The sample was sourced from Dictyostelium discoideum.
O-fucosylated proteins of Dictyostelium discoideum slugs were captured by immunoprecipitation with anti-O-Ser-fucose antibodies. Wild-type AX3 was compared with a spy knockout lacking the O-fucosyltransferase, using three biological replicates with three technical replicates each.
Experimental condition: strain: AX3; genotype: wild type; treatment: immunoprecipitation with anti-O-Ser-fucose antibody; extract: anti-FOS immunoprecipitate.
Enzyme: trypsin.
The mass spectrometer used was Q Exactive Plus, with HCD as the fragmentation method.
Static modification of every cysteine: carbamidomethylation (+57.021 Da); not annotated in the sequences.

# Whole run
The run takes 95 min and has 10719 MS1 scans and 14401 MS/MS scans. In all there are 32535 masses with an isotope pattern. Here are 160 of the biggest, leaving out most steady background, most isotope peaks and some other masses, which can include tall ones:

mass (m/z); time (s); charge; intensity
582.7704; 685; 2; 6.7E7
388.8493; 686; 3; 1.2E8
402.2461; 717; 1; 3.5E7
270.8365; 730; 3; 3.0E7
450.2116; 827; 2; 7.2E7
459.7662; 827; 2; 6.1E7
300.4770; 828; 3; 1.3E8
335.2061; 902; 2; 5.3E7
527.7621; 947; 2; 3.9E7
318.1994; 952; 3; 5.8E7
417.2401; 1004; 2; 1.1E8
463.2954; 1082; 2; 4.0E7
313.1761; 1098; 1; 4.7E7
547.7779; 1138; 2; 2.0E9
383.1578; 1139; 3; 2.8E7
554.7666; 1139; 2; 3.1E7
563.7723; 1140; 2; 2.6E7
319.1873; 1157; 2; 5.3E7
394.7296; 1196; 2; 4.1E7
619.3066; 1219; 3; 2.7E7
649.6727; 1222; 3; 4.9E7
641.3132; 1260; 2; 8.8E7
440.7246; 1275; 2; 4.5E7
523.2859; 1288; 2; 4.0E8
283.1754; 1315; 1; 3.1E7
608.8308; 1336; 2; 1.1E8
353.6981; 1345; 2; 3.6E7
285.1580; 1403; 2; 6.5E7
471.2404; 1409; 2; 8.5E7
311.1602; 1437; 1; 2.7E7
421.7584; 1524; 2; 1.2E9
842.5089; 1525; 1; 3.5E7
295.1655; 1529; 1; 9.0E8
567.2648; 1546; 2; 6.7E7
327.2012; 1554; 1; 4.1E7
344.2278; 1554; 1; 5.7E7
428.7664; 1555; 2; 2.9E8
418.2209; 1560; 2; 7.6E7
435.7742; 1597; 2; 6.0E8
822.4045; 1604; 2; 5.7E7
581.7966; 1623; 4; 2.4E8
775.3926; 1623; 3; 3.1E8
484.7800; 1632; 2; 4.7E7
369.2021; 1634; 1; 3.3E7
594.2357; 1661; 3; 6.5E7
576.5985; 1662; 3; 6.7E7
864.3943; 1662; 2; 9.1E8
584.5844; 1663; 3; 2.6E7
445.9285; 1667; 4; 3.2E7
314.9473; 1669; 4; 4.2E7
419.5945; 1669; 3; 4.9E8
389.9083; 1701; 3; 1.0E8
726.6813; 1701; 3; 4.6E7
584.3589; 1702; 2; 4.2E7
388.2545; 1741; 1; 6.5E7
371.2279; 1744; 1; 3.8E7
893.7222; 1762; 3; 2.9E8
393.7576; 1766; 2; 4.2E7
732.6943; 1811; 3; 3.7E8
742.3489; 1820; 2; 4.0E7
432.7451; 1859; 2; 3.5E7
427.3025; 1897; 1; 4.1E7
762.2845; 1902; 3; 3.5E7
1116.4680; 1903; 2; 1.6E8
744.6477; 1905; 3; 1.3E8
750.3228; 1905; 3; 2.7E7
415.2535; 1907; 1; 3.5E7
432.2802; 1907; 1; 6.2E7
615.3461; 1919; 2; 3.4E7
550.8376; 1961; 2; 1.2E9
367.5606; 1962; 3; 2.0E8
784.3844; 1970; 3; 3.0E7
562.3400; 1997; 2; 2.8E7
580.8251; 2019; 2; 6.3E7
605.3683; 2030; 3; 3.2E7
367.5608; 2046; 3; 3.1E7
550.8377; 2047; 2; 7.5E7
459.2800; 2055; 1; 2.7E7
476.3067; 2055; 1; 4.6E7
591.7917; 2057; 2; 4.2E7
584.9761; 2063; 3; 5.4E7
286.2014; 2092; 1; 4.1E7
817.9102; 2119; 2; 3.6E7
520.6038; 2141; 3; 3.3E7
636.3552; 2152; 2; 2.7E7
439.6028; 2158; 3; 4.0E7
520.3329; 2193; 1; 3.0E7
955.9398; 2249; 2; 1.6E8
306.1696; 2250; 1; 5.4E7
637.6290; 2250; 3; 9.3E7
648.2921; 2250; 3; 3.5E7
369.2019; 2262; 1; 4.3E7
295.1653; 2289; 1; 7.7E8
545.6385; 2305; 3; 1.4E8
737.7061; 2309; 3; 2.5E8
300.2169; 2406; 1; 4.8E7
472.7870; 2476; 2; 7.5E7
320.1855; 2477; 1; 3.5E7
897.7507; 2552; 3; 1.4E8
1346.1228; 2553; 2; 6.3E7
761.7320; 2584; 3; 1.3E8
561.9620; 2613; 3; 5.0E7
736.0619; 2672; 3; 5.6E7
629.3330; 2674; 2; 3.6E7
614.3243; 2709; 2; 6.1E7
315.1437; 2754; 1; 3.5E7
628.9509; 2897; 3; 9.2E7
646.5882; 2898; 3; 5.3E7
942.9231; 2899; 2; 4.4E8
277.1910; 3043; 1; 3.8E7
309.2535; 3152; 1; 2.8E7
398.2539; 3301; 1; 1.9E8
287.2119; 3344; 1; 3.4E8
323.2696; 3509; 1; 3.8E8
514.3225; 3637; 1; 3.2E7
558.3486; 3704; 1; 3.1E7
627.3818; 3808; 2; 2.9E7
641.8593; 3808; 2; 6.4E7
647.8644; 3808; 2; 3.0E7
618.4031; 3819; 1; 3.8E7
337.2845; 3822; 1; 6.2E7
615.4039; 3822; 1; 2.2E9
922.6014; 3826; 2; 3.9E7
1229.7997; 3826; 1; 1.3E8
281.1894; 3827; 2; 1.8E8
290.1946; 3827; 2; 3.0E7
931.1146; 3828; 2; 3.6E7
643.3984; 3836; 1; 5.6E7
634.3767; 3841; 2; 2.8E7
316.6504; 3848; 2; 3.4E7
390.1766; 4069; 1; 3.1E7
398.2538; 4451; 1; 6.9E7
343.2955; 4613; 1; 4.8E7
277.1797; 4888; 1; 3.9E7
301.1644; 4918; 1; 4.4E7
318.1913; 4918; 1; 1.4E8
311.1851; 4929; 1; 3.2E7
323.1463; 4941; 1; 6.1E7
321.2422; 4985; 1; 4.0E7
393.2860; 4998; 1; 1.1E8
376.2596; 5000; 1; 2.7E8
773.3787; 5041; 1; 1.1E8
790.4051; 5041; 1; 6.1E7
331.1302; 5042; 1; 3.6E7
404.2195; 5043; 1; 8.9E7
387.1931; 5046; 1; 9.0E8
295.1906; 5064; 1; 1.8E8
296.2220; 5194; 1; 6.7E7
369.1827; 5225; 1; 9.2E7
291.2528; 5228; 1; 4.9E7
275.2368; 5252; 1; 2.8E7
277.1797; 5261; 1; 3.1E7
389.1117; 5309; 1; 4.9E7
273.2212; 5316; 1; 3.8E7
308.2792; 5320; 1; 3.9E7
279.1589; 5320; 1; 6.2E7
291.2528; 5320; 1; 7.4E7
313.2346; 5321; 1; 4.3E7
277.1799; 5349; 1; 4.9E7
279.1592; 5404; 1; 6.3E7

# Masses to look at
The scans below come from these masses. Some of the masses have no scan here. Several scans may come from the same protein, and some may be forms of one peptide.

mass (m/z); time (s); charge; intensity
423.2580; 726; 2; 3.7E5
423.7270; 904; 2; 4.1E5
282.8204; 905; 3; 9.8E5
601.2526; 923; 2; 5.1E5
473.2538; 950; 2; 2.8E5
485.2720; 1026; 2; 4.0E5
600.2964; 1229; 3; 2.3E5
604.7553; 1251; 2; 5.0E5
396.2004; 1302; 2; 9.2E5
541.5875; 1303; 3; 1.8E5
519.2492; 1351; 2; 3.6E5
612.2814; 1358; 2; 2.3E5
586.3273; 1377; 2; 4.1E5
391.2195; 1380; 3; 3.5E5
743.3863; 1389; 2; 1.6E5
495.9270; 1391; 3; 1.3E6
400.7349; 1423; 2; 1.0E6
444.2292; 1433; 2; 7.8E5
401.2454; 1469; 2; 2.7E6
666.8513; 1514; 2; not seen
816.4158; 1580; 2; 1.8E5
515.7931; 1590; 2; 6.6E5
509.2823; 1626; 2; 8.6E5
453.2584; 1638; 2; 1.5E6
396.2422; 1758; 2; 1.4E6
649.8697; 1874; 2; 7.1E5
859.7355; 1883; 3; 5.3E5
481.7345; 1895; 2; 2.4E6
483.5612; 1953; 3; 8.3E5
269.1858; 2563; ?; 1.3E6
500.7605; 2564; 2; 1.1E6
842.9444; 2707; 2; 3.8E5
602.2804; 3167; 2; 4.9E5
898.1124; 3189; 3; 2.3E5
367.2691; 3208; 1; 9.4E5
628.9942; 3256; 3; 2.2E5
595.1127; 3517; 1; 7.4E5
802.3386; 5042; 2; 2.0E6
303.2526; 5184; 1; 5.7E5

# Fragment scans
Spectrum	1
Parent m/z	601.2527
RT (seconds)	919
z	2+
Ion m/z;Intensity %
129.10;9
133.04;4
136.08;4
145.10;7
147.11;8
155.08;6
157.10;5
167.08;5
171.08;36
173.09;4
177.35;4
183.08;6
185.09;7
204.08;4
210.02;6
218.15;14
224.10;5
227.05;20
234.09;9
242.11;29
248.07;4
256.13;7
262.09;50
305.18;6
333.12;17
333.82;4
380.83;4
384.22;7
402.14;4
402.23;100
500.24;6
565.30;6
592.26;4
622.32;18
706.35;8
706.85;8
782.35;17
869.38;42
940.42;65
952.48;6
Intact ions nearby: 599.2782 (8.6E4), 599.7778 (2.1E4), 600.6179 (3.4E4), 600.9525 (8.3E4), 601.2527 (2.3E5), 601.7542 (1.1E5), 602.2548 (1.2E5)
Ion assignments:
  147.11 y1
  218.15 y2
  305.18 y3
  402.23 y4
  565.30 y5
  622.32 y6
  782.35 y7
  869.38 y8
  940.42 y9
  262.09 b2
  333.12 b3
  129.10 y1-H2O
  384.22 y4-H2O
  402.14 b4-H2O
  234.09 a2
  157.10 int(PS-CO)
  167.08 int(PS-H2O)
  185.09 int(PS)
  248.07 int(SC)
  256.13 int(PSA)
  133.04 imm(C(cam))
  136.08 imm(Y)
Peptide candidates:
1) TCASCGYPSAK	99%

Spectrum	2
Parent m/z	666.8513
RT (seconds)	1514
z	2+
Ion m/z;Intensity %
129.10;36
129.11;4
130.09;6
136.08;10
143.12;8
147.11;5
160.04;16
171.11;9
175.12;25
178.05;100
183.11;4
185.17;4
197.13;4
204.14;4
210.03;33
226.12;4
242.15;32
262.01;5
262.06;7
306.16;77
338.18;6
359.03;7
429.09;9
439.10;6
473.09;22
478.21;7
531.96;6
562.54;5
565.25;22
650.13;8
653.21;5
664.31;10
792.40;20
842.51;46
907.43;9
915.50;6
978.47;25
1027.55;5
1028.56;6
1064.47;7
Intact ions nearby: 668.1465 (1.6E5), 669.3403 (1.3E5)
Ion assignments:
  175.12 y1
  306.16 y2
  478.21 y4
  565.25 y5
  664.31 y6
  792.40 y7
  907.43 y8
  978.47 y9
  242.15 b3
  1027.55 b11
  1028.56 b11 M+1
Peptide candidates:
1) AGIIADKVSGDMR	99%

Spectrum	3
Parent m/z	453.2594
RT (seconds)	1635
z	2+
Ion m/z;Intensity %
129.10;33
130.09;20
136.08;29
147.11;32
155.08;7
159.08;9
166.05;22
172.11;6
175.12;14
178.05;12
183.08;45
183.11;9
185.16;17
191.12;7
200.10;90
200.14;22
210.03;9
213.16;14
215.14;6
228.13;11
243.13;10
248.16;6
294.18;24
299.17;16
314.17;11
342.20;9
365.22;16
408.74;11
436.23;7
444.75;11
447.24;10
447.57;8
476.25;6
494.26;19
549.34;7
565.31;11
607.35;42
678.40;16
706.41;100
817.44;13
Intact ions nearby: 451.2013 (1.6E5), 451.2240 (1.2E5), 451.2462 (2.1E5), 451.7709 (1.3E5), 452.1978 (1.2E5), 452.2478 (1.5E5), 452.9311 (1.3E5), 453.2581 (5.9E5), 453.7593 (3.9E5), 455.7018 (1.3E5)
Ion assignments:
  147.11 y1
  294.18 y2
  365.22 y3
  494.26 y4
  607.35 y5
  706.41 y6
  200.10 b2
  299.17 b3
  129.10 y1-H2O
  130.09 y1-NH3
  476.25 y4-H2O
  817.44 y7-NH3
  408.74 y7-H2O++
  183.08 b2-NH3
  172.11 a2
  444.75 precursor-NH3++
  185.16 int(VI-CO)
  200.14 int(QV-CO)
  213.16 int(VI)
  215.14 int(IE-CO)
  228.13 int(QV)
  243.13 int(IE)
  314.17 int(IEA)
  342.20 int(VIE)
Peptide candidates:
1) AQVIEAFK	99%

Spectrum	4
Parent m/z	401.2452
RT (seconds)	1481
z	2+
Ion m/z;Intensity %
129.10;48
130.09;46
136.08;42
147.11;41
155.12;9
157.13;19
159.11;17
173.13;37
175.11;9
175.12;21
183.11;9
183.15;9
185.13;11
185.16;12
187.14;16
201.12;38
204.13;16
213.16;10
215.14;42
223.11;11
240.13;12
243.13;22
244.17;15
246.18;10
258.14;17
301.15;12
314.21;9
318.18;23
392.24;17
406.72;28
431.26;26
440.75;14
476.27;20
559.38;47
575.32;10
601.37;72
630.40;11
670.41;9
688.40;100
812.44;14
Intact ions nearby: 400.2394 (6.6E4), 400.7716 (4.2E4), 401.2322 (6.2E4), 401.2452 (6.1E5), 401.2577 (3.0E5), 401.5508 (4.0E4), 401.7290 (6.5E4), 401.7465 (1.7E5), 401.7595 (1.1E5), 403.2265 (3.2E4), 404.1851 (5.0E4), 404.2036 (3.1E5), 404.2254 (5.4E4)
Ion assignments:
  147.11 y1
  204.13 y2
  318.18 y3
  431.26 y4
  601.37 y6
  688.40 y7
  201.12 b2
  258.14 b3
  129.10 y1-H2O
  130.09 y1-NH3
  301.15 y3-NH3
  183.11 b2-H2O
  240.13 b3-H2O
  173.13 a2
  392.24 precursor-H2O++
Peptide candidates:
1) LSGLLNGK	99%

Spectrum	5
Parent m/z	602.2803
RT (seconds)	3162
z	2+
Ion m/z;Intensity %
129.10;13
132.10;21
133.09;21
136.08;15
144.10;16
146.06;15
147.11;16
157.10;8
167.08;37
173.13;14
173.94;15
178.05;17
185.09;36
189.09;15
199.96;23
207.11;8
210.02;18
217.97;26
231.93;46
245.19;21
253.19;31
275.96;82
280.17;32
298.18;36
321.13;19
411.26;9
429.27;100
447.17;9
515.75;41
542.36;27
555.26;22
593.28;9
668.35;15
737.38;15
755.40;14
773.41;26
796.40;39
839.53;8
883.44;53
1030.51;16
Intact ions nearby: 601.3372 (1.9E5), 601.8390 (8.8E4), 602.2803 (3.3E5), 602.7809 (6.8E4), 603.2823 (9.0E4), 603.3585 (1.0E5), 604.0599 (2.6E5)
Ion assignments:
  147.11 y1
  555.26 y4
  668.35 y5
  796.40 y7
  883.44 y8
  1030.51 y9
  515.75 y9++
  321.13 b2
  129.10 y1-H2O
  447.17 b4-H2O
  146.06 a1
  593.28 precursor-H2O++
  136.08 imm(Y)
Peptide candidates:
1) (ac)-MFSGALNYMK	99%

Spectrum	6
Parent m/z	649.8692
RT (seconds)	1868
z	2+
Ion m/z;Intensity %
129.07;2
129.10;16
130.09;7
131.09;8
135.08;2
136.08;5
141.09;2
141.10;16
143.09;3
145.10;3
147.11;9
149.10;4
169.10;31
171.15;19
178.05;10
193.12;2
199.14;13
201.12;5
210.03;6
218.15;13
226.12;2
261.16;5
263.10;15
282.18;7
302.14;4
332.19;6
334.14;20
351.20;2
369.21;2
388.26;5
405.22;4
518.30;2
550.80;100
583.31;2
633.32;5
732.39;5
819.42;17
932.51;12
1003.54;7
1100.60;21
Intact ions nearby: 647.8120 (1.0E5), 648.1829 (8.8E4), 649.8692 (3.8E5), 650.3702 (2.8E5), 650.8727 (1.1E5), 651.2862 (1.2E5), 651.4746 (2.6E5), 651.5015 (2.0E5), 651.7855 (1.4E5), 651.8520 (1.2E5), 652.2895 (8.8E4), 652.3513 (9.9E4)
Ion assignments:
  147.11 y1
  261.16 y2
  332.19 y3
  518.30 y5
  633.32 y6
  732.39 y7
  819.42 y8
  932.51 y9
  1003.54 y10
  1100.60 y11
  550.80 y11++
  199.14 b2
  129.10 y1-H2O
  130.09 y1-NH3
  171.15 a2
  141.10 int(PA-CO)
  169.10 int(PA)
  201.12 int(IS)
  282.18 int(PAI)
  302.14 int(SVD)
  583.31 int(PAISVD)
Peptide candidates:
1) VVPAISVDSVANK	99%

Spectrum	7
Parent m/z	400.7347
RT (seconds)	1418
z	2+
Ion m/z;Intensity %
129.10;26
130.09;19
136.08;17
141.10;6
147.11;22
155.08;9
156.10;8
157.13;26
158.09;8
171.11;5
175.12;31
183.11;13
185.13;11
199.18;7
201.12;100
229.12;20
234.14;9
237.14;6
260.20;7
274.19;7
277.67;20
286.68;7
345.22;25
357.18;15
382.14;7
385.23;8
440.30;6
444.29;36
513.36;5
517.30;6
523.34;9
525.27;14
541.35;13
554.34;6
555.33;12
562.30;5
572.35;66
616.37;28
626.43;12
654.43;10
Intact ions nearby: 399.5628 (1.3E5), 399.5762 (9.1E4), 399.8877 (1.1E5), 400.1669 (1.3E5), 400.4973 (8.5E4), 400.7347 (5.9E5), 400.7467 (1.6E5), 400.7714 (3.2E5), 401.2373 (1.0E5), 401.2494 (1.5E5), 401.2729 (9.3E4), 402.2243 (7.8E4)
Ion assignments:
  175.12 y1
  274.19 y2
  345.22 y3
  444.29 y4
  572.35 y5
  286.68 y5++
  229.12 b2
  357.18 b3
  158.09 y1-NH3
  555.33 y5-NH3
  201.12 a2
  171.11 int(VA)
Peptide candidates:
1) DIQVAVR	98%

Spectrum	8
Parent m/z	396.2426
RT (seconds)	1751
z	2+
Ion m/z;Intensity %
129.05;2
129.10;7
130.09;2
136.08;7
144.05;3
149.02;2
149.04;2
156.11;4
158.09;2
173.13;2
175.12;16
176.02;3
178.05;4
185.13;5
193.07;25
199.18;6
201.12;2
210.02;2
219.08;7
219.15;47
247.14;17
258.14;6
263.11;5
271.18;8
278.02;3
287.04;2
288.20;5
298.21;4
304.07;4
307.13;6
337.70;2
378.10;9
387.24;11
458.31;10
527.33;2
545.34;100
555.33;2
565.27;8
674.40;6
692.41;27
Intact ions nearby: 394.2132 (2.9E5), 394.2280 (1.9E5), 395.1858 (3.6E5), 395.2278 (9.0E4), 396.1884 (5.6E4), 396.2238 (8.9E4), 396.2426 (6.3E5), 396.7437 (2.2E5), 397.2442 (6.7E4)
Ion assignments:
  175.12 y1
  288.20 y2
  458.31 y4
  545.34 y5
  692.41 y6
  247.14 b2
  158.09 y1-NH3
  271.18 y2-NH3
  527.33 y5-H2O
  674.40 y6-H2O
  337.70 y6-H2O++
  219.15 a2
  387.24 precursor-H2O++
  258.14 int(SGI)
Peptide candidates:
1) VFSGIIR	99%

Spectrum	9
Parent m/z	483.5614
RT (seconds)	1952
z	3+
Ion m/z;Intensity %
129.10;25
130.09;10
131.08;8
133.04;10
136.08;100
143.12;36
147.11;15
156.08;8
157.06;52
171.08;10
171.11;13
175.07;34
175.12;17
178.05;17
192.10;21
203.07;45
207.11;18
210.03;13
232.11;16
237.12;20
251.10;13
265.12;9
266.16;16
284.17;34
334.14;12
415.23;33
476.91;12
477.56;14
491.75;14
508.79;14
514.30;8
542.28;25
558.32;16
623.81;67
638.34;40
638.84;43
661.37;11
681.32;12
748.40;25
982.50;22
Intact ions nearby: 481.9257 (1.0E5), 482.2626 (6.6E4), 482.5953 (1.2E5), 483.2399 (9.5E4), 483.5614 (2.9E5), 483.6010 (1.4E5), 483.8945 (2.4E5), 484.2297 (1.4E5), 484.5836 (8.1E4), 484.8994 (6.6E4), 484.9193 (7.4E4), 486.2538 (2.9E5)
Ion assignments:
  147.11 y1
  284.17 y2
  661.37 y5
  748.40 y6
  982.50 y8
  491.75 y8++
  542.28 y9++
  623.81 y10++
  681.32 y11++
  203.07 b2
  129.10 y1-H2O
  130.09 y1-NH3
  266.16 y2-H2O
  175.07 a2
  477.56 precursor-H2O+++
  237.12 int(YT-CO)
  265.12 int(YT)
  136.08 imm(Y)
Peptide candidates:
1) SDYTSFSTYIHK	99%

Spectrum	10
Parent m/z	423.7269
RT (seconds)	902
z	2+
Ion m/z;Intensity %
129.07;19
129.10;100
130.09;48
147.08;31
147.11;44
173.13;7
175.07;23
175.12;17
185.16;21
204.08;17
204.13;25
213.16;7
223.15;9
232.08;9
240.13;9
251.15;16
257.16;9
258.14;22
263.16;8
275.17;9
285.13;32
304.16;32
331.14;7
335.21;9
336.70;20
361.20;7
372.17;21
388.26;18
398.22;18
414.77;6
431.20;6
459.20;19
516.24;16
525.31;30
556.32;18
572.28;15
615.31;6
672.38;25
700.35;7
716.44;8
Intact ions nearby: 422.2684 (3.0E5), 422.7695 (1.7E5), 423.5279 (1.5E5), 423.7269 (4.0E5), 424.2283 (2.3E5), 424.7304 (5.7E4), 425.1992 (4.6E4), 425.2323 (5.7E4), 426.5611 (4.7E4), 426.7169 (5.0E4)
Ion assignments:
  147.11 y1
  275.17 y2
  388.26 y3
  525.31 y4
  263.16 y4++
  672.38 y5
  336.70 y5++
  175.07 b2
  459.20 b4
  572.28 b5
  700.35 b6
  129.10 y1-H2O
  130.09 y1-NH3
  257.16 y2-H2O
  258.14 y2-NH3
  147.08 a2
  431.20 a4
  223.15 int(HI-CO)
  251.15 int(HI)
  285.13 int(FH)
  372.17 int(SFH)
  398.22 int(FHI)
Peptide candidates:
1) SSFHIQK	99%

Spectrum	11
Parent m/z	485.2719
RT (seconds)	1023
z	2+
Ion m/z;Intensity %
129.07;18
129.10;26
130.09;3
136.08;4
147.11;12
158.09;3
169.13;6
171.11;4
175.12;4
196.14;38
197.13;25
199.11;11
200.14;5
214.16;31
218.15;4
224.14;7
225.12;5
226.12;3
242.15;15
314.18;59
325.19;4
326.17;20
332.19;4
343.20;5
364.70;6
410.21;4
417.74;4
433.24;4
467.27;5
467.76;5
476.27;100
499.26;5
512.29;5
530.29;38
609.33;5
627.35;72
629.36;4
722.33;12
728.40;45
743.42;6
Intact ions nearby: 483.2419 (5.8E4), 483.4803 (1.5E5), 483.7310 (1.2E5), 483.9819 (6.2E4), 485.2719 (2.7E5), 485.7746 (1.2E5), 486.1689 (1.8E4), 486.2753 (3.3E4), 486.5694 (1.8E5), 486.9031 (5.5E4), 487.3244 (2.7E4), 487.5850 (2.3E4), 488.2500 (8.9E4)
Ion assignments:
  147.11 y1
  218.15 y2
  332.19 y3
  433.24 y4
  530.29 y5
  627.35 y6
  314.18 y6++
  728.40 y7
  364.70 y7++
  242.15 b2
  343.20 b3
  129.10 y1-H2O
  130.09 y1-NH3
  200.14 y2-H2O
  512.29 y5-H2O
  609.33 y6-H2O
  224.14 b2-H2O
  225.12 b2-NH3
  325.19 b3-H2O
  326.17 b3-NH3
  214.16 a2
  476.27 precursor-H2O++
  171.11 int(TP-CO)
  199.11 int(TP)
Peptide candidates:
1) QITPPTNAK	99%

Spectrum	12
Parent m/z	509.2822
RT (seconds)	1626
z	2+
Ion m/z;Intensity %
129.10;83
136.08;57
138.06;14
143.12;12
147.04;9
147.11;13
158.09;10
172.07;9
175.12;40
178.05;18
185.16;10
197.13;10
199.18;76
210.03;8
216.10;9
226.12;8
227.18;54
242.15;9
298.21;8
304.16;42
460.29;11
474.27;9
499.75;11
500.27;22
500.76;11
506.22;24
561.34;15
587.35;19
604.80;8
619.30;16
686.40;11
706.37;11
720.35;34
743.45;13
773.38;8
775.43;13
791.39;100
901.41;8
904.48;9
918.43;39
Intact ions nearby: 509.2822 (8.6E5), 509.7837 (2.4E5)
Ion assignments:
  175.12 y1
  304.16 y2
  506.22 y4
  619.30 y5
  720.35 y6
  791.39 y7
  904.48 y8
  227.18 b2
  298.21 b3
  158.09 y1-NH3
  773.38 y7-H2O
  199.18 a2
  500.27 precursor-H2O++
Peptide candidates:
1) LLATLSDER	99%

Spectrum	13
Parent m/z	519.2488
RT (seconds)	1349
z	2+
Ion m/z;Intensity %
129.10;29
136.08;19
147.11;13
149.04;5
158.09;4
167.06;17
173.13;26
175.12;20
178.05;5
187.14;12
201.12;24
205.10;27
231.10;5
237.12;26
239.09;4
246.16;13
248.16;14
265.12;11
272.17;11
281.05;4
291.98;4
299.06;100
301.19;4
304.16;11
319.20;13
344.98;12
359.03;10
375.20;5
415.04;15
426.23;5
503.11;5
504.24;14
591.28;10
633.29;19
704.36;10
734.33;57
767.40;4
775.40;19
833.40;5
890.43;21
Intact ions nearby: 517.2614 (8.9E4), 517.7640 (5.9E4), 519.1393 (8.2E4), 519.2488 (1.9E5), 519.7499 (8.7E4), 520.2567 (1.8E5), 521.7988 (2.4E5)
Ion assignments:
  175.12 y1
  246.16 y2
  375.20 y3
  504.24 y4
  633.29 y5
  734.33 y6
  833.40 y7
  890.43 y8
  205.10 b2
  304.16 b3
  158.09 y1-NH3
Peptide candidates:
1) FGVTEEEAR	99%

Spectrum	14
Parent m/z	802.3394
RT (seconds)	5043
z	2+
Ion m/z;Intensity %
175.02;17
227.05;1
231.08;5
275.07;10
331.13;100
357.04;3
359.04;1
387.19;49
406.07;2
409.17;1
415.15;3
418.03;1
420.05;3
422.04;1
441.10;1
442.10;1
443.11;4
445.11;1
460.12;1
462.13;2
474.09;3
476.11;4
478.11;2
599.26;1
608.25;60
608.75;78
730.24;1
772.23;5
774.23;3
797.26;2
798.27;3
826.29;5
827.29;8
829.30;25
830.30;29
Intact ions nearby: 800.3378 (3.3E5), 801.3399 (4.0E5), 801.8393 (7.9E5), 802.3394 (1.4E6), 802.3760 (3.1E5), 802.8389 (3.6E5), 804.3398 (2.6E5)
Ion assignments: none
Peptide candidates: no confident match

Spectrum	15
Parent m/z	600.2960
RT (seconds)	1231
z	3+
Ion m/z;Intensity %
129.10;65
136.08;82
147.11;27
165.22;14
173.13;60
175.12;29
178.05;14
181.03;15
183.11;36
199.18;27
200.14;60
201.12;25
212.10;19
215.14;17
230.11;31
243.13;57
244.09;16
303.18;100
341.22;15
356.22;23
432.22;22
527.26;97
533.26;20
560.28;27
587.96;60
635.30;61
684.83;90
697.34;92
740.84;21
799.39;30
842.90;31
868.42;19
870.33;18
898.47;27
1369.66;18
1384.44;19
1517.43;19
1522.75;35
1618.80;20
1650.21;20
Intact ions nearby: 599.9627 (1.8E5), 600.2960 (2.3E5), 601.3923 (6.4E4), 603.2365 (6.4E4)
Ion assignments:
  175.12 y1
  303.18 y2
  432.22 y3
  560.28 y4
  697.34 y5
  635.30 y10++
  684.83 y11++
  799.39 y13++
  533.26 y13+++
  842.90 y14++
  201.12 b2
  183.11 b2-H2O
  173.13 a2
  212.10 int(TQ-H2O)
  230.11 int(TQ)
  244.09 int(EN)
Peptide candidates:
1) LSTQVENESIHQEQR selected as M+1	99%

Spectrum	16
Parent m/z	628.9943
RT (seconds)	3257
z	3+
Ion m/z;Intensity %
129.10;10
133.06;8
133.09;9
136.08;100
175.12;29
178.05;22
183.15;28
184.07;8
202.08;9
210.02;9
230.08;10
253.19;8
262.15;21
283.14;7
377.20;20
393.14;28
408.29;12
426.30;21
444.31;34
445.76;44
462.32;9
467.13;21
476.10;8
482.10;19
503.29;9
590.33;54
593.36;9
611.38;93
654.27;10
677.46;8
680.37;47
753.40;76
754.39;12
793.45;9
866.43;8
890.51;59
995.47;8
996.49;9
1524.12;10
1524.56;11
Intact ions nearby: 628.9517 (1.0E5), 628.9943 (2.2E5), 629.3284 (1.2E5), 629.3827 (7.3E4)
Ion assignments:
  175.12 y1
  680.37 y5
  793.45 y6
  890.51 y7
  445.76 y7++
  654.27 b5
  866.43 b7
  995.47 b8
  136.08 imm(Y)
Peptide candidates:
1) AFCQFVLEPIYQLTR	90%

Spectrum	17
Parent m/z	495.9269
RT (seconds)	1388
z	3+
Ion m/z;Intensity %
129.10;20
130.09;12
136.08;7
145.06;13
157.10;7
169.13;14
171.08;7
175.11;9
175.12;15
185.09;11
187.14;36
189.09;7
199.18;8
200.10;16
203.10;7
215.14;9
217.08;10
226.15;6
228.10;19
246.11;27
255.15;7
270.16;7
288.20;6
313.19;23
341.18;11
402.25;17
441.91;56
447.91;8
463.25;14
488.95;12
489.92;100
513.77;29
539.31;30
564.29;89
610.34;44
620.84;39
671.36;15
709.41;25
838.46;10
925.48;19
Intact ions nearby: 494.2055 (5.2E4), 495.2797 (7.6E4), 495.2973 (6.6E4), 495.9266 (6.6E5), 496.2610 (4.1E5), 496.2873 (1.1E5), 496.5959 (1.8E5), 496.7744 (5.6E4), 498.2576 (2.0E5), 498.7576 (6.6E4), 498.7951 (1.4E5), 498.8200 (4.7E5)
Ion assignments:
  175.12 y1
  288.20 y2
  402.25 y3
  539.31 y4
  270.16 y4++
  610.34 y5
  709.41 y6
  838.46 y7
  925.48 y8
  463.25 y8++
  513.77 y9++
  564.29 y10++
  620.84 y11++
  671.36 y12++
  447.91 y12+++
  145.06 b2
  246.11 b3
  228.10 b3-H2O
  341.18 b4-H2O
  489.92 precursor-H2O+++
  171.08 int(TS-H2O)
  185.09 int(TT-H2O)
  187.14 int(TI-CO)
  189.09 int(TS)
  203.10 int(TT)
  215.14 int(TI)
  217.08 int(SE)
Peptide candidates:
1) SGTITTSEVAHNIR	99%

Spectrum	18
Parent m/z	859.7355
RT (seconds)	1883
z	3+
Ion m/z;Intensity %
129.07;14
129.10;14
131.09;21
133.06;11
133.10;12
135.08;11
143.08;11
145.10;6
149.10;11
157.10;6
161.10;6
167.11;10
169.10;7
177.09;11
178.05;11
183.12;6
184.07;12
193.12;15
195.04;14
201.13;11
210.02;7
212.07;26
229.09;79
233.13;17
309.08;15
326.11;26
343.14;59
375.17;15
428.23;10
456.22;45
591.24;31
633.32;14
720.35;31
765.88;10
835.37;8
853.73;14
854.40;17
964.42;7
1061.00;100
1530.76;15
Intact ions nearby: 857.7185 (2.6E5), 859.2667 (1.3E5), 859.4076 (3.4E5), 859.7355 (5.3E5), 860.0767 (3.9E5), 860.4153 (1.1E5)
Ion assignments:
  633.32 y6
  720.35 y7
  964.42 y9
  1530.76 y14
  765.88 y14++
  1061.00 y19++
  229.09 b2
  343.14 b3
  456.22 b4
  129.10 y1-H2O
  212.07 b2-NH3
  326.11 b3-NH3
  428.23 a4
  853.73 precursor-NH3+++
  375.17 int(PYN)
  591.24 int(PYNTD)
Peptide candidates:
1) NNNLPYNTDPIEKVEDSPNTSSK selected as M+1	70%
2) NNNLPYN(deam)TDPIEKVEDSPNTSSK	20%
A deamidated peptide is hard to tell from a heavier isotope of the unmodified one.

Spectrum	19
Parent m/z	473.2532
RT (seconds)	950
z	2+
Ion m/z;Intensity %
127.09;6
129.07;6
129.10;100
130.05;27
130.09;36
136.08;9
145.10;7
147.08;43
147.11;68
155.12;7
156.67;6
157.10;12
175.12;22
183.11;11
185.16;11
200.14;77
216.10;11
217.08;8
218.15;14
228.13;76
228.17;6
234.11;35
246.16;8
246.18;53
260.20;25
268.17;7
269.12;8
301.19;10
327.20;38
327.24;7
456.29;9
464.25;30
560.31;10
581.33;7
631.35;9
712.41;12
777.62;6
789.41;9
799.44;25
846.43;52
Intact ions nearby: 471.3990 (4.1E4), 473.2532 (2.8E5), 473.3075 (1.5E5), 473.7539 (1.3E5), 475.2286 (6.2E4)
Ion assignments:
  147.11 y1
  218.15 y2
  560.31 y5
  631.35 y6
  789.41 y8
  846.43 y9
  157.10 b2
  130.09 y1-NH3
  200.14 y2-H2O
  129.10 a2
  464.25 precursor-H2O++
  216.10 int(GGT)
Peptide candidates:
1) VGGTALNDAK	95%

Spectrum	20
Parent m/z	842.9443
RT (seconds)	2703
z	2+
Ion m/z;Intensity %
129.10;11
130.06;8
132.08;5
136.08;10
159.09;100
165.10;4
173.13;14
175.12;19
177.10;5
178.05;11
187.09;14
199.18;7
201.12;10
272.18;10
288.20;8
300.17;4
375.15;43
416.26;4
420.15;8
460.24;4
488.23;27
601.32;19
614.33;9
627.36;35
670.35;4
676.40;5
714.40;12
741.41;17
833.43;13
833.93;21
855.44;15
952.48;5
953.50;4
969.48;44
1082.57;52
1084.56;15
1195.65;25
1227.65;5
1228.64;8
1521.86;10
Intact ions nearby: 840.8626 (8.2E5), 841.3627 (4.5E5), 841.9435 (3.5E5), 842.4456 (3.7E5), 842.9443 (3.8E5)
Ion assignments: none
Peptide candidates: unknown

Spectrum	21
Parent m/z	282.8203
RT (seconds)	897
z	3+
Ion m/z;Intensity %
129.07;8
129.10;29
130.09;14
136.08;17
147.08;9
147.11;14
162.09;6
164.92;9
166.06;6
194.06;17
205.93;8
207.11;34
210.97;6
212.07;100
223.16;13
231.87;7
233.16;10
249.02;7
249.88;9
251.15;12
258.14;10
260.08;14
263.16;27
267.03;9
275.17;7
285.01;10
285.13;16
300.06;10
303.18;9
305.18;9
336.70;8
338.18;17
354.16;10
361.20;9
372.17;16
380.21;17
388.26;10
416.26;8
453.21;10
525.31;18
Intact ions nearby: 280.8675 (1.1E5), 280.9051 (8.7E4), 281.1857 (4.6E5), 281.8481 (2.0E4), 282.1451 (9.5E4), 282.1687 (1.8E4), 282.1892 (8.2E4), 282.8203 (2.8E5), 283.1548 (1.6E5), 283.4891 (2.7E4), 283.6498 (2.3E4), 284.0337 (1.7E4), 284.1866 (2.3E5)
Same neutral mass as scan 10, at another charge and at about the same time. Recurring here: that scan's y1, y2, y3, y4, y4++ and y5++.
Ion assignments:
  147.11 y1
  275.17 y2
  388.26 y3
  525.31 y4
  263.16 y4++
  336.70 y5++
  380.21 y6++
  129.10 y1-H2O
  130.09 y1-NH3
  258.14 y2-NH3
  147.08 a2
  354.16 int(SFH-H2O)
  372.17 int(SFH)
Peptide candidates:
1) SSFHIQK	99%

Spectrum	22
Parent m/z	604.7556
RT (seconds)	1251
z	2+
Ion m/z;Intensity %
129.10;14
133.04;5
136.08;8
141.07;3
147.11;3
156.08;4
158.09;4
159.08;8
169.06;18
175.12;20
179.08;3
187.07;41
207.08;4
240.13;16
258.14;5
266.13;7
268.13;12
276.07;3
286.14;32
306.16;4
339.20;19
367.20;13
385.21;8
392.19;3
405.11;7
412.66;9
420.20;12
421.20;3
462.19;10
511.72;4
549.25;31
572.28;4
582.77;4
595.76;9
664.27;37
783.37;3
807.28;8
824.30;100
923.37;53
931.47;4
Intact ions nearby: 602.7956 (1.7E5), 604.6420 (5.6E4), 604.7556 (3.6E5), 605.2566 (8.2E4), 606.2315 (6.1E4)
Ion assignments:
  175.12 y1
  306.16 y2
  420.20 y3
  549.25 y4
  664.27 y5
  824.30 y6
  412.66 y6++
  923.37 y7
  462.19 y7++
  511.72 y8++
  187.07 b2
  286.14 b3
  385.21 b4
  158.09 y1-NH3
  807.28 y6-NH3
  169.06 b2-H2O
  268.13 b3-H2O
  367.20 b4-H2O
  159.08 a2
  258.14 a3
  595.76 precursor-H2O++
  276.07 int(CD)
  405.11 int(CDE)
  133.04 imm(C(cam))
Peptide candidates:
1) EGVVCDENMR	99%

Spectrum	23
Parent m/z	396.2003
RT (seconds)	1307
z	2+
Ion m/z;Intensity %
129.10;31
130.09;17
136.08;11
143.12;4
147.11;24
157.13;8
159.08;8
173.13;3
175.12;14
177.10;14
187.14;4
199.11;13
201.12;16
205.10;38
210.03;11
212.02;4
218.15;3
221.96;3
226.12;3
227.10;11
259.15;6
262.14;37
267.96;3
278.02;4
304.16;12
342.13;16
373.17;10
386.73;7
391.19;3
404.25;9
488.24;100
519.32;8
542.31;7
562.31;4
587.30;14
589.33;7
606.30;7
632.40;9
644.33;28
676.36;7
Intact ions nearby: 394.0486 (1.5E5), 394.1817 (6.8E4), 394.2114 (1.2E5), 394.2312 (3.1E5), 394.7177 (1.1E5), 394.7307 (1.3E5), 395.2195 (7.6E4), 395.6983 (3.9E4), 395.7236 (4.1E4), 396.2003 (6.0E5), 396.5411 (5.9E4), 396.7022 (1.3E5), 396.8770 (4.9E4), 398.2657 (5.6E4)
Ion assignments:
  147.11 y1
  262.14 y2
  391.19 y3
  488.24 y4
  587.30 y5
  644.33 y6
  205.10 b2
  304.16 b3
  129.10 y1-H2O
  130.09 y1-NH3
  373.17 y3-H2O
  177.10 a2
  199.11 int(PE-CO)
  227.10 int(PE)
  342.13 int(PED)
Peptide candidates:
1) FGVPEDK	99%

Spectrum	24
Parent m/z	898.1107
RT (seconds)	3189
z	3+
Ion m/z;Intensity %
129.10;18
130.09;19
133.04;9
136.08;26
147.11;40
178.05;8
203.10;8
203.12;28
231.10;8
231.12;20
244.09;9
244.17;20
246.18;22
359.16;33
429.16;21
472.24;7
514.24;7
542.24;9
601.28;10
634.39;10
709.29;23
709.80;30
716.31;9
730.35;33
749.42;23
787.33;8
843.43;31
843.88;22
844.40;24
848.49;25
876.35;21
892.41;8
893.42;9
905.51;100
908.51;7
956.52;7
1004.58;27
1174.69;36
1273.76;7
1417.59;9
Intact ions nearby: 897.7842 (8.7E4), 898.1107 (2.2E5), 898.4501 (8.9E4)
Ion assignments:
  147.11 y1
  246.18 y2
  634.39 y5
  749.42 y6
  848.49 y7
  905.51 y8
  1004.58 y9
  1174.69 y11
  1273.76 y12
  231.10 b2
  359.16 b3
  472.24 b4
  601.28 b5
  716.31 b6
  876.35 b7
  1417.59 b12
  129.10 y1-H2O
  130.09 y1-NH3
  203.10 a2
  244.09 int(DQ)
  429.16 int(PCGN)
  542.24 int(PCGNI)
  133.04 imm(C(cam))
Peptide candidates:
1) TEQIEDCPCGNIVGLVGVDQFLVK selected as M+2	99%

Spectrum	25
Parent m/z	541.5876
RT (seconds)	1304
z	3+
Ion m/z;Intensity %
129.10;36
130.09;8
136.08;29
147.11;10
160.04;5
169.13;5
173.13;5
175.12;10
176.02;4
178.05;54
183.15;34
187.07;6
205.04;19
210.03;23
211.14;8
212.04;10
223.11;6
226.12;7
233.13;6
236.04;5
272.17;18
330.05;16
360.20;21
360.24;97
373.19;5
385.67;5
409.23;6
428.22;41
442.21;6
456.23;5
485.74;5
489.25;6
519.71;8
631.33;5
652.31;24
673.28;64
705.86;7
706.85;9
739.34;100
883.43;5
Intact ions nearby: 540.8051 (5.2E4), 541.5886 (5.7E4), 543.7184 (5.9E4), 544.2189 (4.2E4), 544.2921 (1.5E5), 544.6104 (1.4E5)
Ion assignments:
  175.12 y1
  360.20 y3
  489.25 y4
  652.31 y5
  739.34 y6
  187.07 b2
  673.28 b6
  385.67 b7++
  883.43 b8
  442.21 b8++
  136.08 imm(Y)
Peptide candidates:
1) ADDKENPISYEGQR selected as M+1	99%

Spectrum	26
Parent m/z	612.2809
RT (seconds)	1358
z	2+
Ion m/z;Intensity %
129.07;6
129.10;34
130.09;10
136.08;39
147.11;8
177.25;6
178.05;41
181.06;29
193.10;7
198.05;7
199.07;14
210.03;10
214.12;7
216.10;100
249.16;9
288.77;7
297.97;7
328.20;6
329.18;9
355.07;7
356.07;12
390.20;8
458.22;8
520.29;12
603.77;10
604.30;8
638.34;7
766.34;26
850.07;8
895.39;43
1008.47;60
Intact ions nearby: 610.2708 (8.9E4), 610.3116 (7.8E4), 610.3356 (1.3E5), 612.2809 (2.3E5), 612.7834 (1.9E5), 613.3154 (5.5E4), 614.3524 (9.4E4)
Ion assignments:
  147.11 y1
  390.20 y3
  766.34 y6
  895.39 y7
  1008.47 y8
  216.10 b2
  329.18 b3
  458.22 b4
  129.10 y1-H2O
  130.09 y1-NH3
  199.07 b2-NH3
  603.77 precursor-NH3++
Peptide candidates:
1) SQIENDFNEK	99%

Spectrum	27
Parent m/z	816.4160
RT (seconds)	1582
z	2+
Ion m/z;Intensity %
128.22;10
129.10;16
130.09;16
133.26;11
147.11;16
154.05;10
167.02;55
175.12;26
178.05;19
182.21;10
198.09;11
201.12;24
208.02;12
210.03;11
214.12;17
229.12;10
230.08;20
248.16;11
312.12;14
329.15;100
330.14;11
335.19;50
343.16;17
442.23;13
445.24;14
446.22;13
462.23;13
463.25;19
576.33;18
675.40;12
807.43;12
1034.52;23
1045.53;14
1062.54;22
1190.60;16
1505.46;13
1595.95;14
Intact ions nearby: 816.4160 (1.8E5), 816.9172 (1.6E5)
Ion assignments:
  147.11 y1
  248.16 y2
  335.19 y3
  463.25 y4
  576.33 y5
  675.40 y6
  1062.54 y10
  1190.60 y11
  214.12 b2
  329.15 b3
  442.23 b4
  129.10 y1-H2O
  130.09 y1-NH3
  445.24 y4-H2O
  446.22 y4-NH3
  1045.53 y10-NH3
  312.12 b3-NH3
  201.12 int(DL-CO)
  229.12 int(DL)
  230.08 int(ND)
  343.16 int(NDL)
Peptide candidates:
1) VNDLQQDGSVIQSTK	99%

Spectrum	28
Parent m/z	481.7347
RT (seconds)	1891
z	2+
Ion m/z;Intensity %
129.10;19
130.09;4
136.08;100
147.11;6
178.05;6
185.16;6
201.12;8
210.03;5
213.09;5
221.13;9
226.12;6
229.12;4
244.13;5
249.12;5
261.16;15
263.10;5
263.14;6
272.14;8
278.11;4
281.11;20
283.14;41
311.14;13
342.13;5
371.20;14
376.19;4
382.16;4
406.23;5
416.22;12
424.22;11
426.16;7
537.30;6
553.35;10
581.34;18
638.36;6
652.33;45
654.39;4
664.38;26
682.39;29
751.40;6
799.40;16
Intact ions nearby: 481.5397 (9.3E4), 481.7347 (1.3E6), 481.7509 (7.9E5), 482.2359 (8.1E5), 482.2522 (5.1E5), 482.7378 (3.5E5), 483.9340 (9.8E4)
Ion assignments:
  147.11 y1
  261.16 y2
  424.22 y3
  537.30 y4
  652.33 y5
  799.40 y6
  311.14 b2
  426.16 b3
  129.10 y1-H2O
  130.09 y1-NH3
  244.13 y2-NH3
  283.14 a2
  201.12 int(DL-CO)
  229.12 int(DL)
  263.10 int(FD)
  278.11 int(YN)
  376.19 int(FDL)
  136.08 imm(Y)
Peptide candidates:
1) YFDLYNK	99%
Probably mixed in: RDVPITFD [z=2] - b2 272.14, y2 281.11, b3 371.20, y3 382.16, b5 581.34, b6 682.39

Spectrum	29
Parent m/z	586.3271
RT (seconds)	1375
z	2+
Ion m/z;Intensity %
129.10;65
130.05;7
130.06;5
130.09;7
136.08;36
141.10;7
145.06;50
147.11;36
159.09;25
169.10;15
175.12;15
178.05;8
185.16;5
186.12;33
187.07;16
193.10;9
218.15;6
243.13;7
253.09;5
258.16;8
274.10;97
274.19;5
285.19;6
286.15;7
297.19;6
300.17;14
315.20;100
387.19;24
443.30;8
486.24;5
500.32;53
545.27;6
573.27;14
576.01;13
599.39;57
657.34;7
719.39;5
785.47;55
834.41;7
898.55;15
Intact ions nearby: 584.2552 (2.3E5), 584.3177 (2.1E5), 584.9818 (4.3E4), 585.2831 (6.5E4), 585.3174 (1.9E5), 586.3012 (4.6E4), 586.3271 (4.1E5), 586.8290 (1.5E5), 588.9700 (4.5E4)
Ion assignments:
  147.11 y1
  218.15 y2
  315.20 y3
  443.30 y4
  500.32 y5
  599.39 y6
  785.47 y7
  898.55 y8
  145.06 b2
  274.10 b3
  387.19 b4
  573.27 b5
  129.10 y1-H2O
  130.09 y1-NH3
  297.19 y3-H2O
  545.27 a5
  141.10 int(PA-CO)
  169.10 int(PA)
  186.12 int(GK)
  187.07 int(GE)
  243.13 int(EL)
  258.16 int(WV-CO)
  285.19 int(VGK)
  286.15 int(WV)
  300.17 int(LW)
  159.09 imm(W)
Peptide candidates:
1) SGELWVGKPAK	99%

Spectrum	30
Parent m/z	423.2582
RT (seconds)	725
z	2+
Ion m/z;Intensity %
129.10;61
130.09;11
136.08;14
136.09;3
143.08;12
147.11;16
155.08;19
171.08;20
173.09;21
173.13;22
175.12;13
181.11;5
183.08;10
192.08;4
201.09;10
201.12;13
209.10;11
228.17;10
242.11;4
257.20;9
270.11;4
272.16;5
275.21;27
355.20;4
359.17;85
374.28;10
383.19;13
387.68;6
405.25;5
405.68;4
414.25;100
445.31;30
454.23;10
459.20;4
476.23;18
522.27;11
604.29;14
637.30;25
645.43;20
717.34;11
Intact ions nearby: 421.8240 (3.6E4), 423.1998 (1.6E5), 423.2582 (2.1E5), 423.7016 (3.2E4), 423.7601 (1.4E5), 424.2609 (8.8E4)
Ion assignments:
  147.11 y1
  275.21 y2
  374.28 y3
  445.31 y4
  645.43 y6
  201.09 b2
  129.10 y1-H2O
  130.09 y1-NH3
  257.20 y2-H2O
  183.08 b2-H2O
  270.11 b3-H2O
  383.19 b4-H2O
  454.23 b5-H2O
  173.09 a2
  414.25 precursor-H2O++
  173.13 int(SL-CO)
  201.12 int(SL)
  228.17 int(VK)
  272.16 int(ASL)
Peptide candidates:
1) EASLAVKK	90%

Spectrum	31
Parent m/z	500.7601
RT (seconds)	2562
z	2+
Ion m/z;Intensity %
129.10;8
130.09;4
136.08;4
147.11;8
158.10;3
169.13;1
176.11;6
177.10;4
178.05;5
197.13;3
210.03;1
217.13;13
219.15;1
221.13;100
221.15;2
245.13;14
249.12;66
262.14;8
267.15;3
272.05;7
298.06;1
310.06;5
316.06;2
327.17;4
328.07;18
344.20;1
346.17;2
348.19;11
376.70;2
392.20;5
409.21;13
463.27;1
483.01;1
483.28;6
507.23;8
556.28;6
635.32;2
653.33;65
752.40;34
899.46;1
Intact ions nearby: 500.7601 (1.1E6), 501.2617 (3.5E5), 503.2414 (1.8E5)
Ion assignments:
  147.11 y1
  262.14 y2
  409.21 y3
  556.28 y4
  653.33 y5
  327.17 y5++
  752.40 y6
  376.70 y6++
  899.46 y7
  249.12 b2
  348.19 b3
  129.10 y1-H2O
  130.09 y1-NH3
  635.32 y5-H2O
  221.13 a2
  169.13 int(VP-CO)
  197.13 int(VP)
  217.13 int(PF-CO)
  245.13 int(PF)
  344.20 int(FVP)
  392.20 int(PFF)
  507.23 int(PFFD)
Peptide candidates:
1) TFVPFFDK	99%

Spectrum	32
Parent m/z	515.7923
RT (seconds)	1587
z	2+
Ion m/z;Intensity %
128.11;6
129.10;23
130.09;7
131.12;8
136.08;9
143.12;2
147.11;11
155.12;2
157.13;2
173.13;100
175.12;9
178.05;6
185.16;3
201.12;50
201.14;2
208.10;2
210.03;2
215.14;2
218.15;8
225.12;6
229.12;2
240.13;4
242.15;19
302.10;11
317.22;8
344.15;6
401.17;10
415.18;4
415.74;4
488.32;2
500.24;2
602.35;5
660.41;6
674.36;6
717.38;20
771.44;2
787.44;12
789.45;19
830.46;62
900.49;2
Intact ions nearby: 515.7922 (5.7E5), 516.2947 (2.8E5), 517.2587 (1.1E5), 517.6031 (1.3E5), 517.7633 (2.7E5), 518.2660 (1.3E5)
Ion assignments: none
Peptide candidates: no reliable match

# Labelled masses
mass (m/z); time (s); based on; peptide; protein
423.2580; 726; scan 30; EASLAVKK; rpl37
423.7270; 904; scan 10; SSFHIQK; rpl37
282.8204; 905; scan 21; SSFHIQK; rpl37
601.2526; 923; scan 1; TCASCGYPSAK; rpl37
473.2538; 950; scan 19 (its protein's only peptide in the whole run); VGGTALNDAK; J domain-containing protein (Q54M91) (rests on one peptide)
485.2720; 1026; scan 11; QITPPTNAK; H2Bv3
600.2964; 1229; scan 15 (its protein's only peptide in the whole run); LSTQVENESIHQEQR selected as M+1; bloc1s5 (rests on one peptide)
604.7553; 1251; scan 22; EGVVCDENMR; efbA
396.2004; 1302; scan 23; FGVPEDK; efbA
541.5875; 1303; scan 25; ADDKENPISYEGQR selected as M+1; pdi2
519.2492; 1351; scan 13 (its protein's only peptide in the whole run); FGVTEEEAR; Uncharacterized protein (Q54HG8) (rests on one peptide)
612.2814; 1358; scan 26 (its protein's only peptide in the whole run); SQIENDFNEK; bloc1s5 (rests on one peptide)
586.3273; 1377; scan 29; SGELWVGKPAK; Bacterial transferase hexapeptide repeat-containing protein (Q54YS4)
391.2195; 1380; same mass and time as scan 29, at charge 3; SGELWVGKPAK; Bacterial transferase hexapeptide repeat-containing protein (Q54YS4)
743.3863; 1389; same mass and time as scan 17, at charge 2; SGTITTSEVAHNIR; efbA
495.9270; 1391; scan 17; SGTITTSEVAHNIR; efbA
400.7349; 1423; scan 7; DIQVAVR; H2Bv3
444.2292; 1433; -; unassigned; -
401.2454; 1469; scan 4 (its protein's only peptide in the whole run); LSGLLNGK; Uncharacterized protein (Q54JT4) (rests on one peptide)
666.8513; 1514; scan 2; AGIIADKVSGDMR; efbA
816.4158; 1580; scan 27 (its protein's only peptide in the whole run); VNDLQQDGSVIQSTK; gtr2 (rests on one peptide)
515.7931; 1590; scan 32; unassigned; -
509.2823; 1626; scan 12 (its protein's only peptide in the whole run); LLATLSDER; dicA (rests on one peptide)
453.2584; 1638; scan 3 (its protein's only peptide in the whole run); AQVIEAFK; Calcium-binding EF-hand domain-containing protein (Q54HC2) (rests on one peptide)
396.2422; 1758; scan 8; VFSGIIR; efbA
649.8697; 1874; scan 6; VVPAISVDSVANK; pdi2
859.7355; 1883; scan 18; NNNLPYNTDPIEKVEDSPNTSSK selected as M+1 (uncertain); Bacterial transferase hexapeptide repeat-containing protein (Q54YS4)
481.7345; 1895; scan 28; YFDLYNK; Bacterial transferase hexapeptide repeat-containing protein (Q54YS4)
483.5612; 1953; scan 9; SDYTSFSTYIHK; H2Bv3
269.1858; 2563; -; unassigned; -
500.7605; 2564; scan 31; TFVPFFDK; Bacterial transferase hexapeptide repeat-containing protein (Q54YS4)
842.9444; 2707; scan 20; unassigned; -
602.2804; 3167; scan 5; (ac)-MFSGALNYMK; osbH
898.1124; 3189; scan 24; TEQIEDCPCGNIVGLVGVDQFLVK selected as M+2; efbA
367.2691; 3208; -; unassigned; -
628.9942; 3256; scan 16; AFCQFVLEPIYQLTR; efbA
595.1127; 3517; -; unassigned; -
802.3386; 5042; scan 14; unassigned; -
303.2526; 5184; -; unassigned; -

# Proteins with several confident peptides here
- Scans 1, 10, 21 and 30: 3 peptides of Large ribosomal subunit protein eL37 (rpl37, Q54MG6). These scans cover residues 25-31, 33-43 and 80-87 of its 91 residues.
- Scans 2, 8, 16, 17, 22, 23 and 24: 7 peptides of Elongation factor 2 (efbA, P15112). These scans cover residues 43-55, 231-237, 270-284, 398-404, 440-477 and 672-681 of its 839 residues.
- Scans 6 and 25: 2 peptides of Protein disulfide-isomerase 2 (pdi2, Q54EN4). These scans cover residues 321-333 and 458-471 of its 513 residues.
- Scans 7, 9 and 11: 3 peptides of Histone H2B.v3 (H2Bv3, Q54LP8). These scans cover residues 46-57, 61-69 and 119-125 of its 154 residues.
- Scans 15 and 26: 2 peptides of Biogenesis of lysosome-related organelles complex 1 subunit 5 (bloc1s5, Q54TC6). These scans cover residues 96-110 and 137-146 of its 158 residues.
- Scans 18, 28, 29 and 31: 4 peptides of Bacterial transferase hexapeptide repeat-containing protein (DDB_G0278597, Q54YS4). These scans cover residues 31-60, 63-70 and 207-217 of its 276 residues.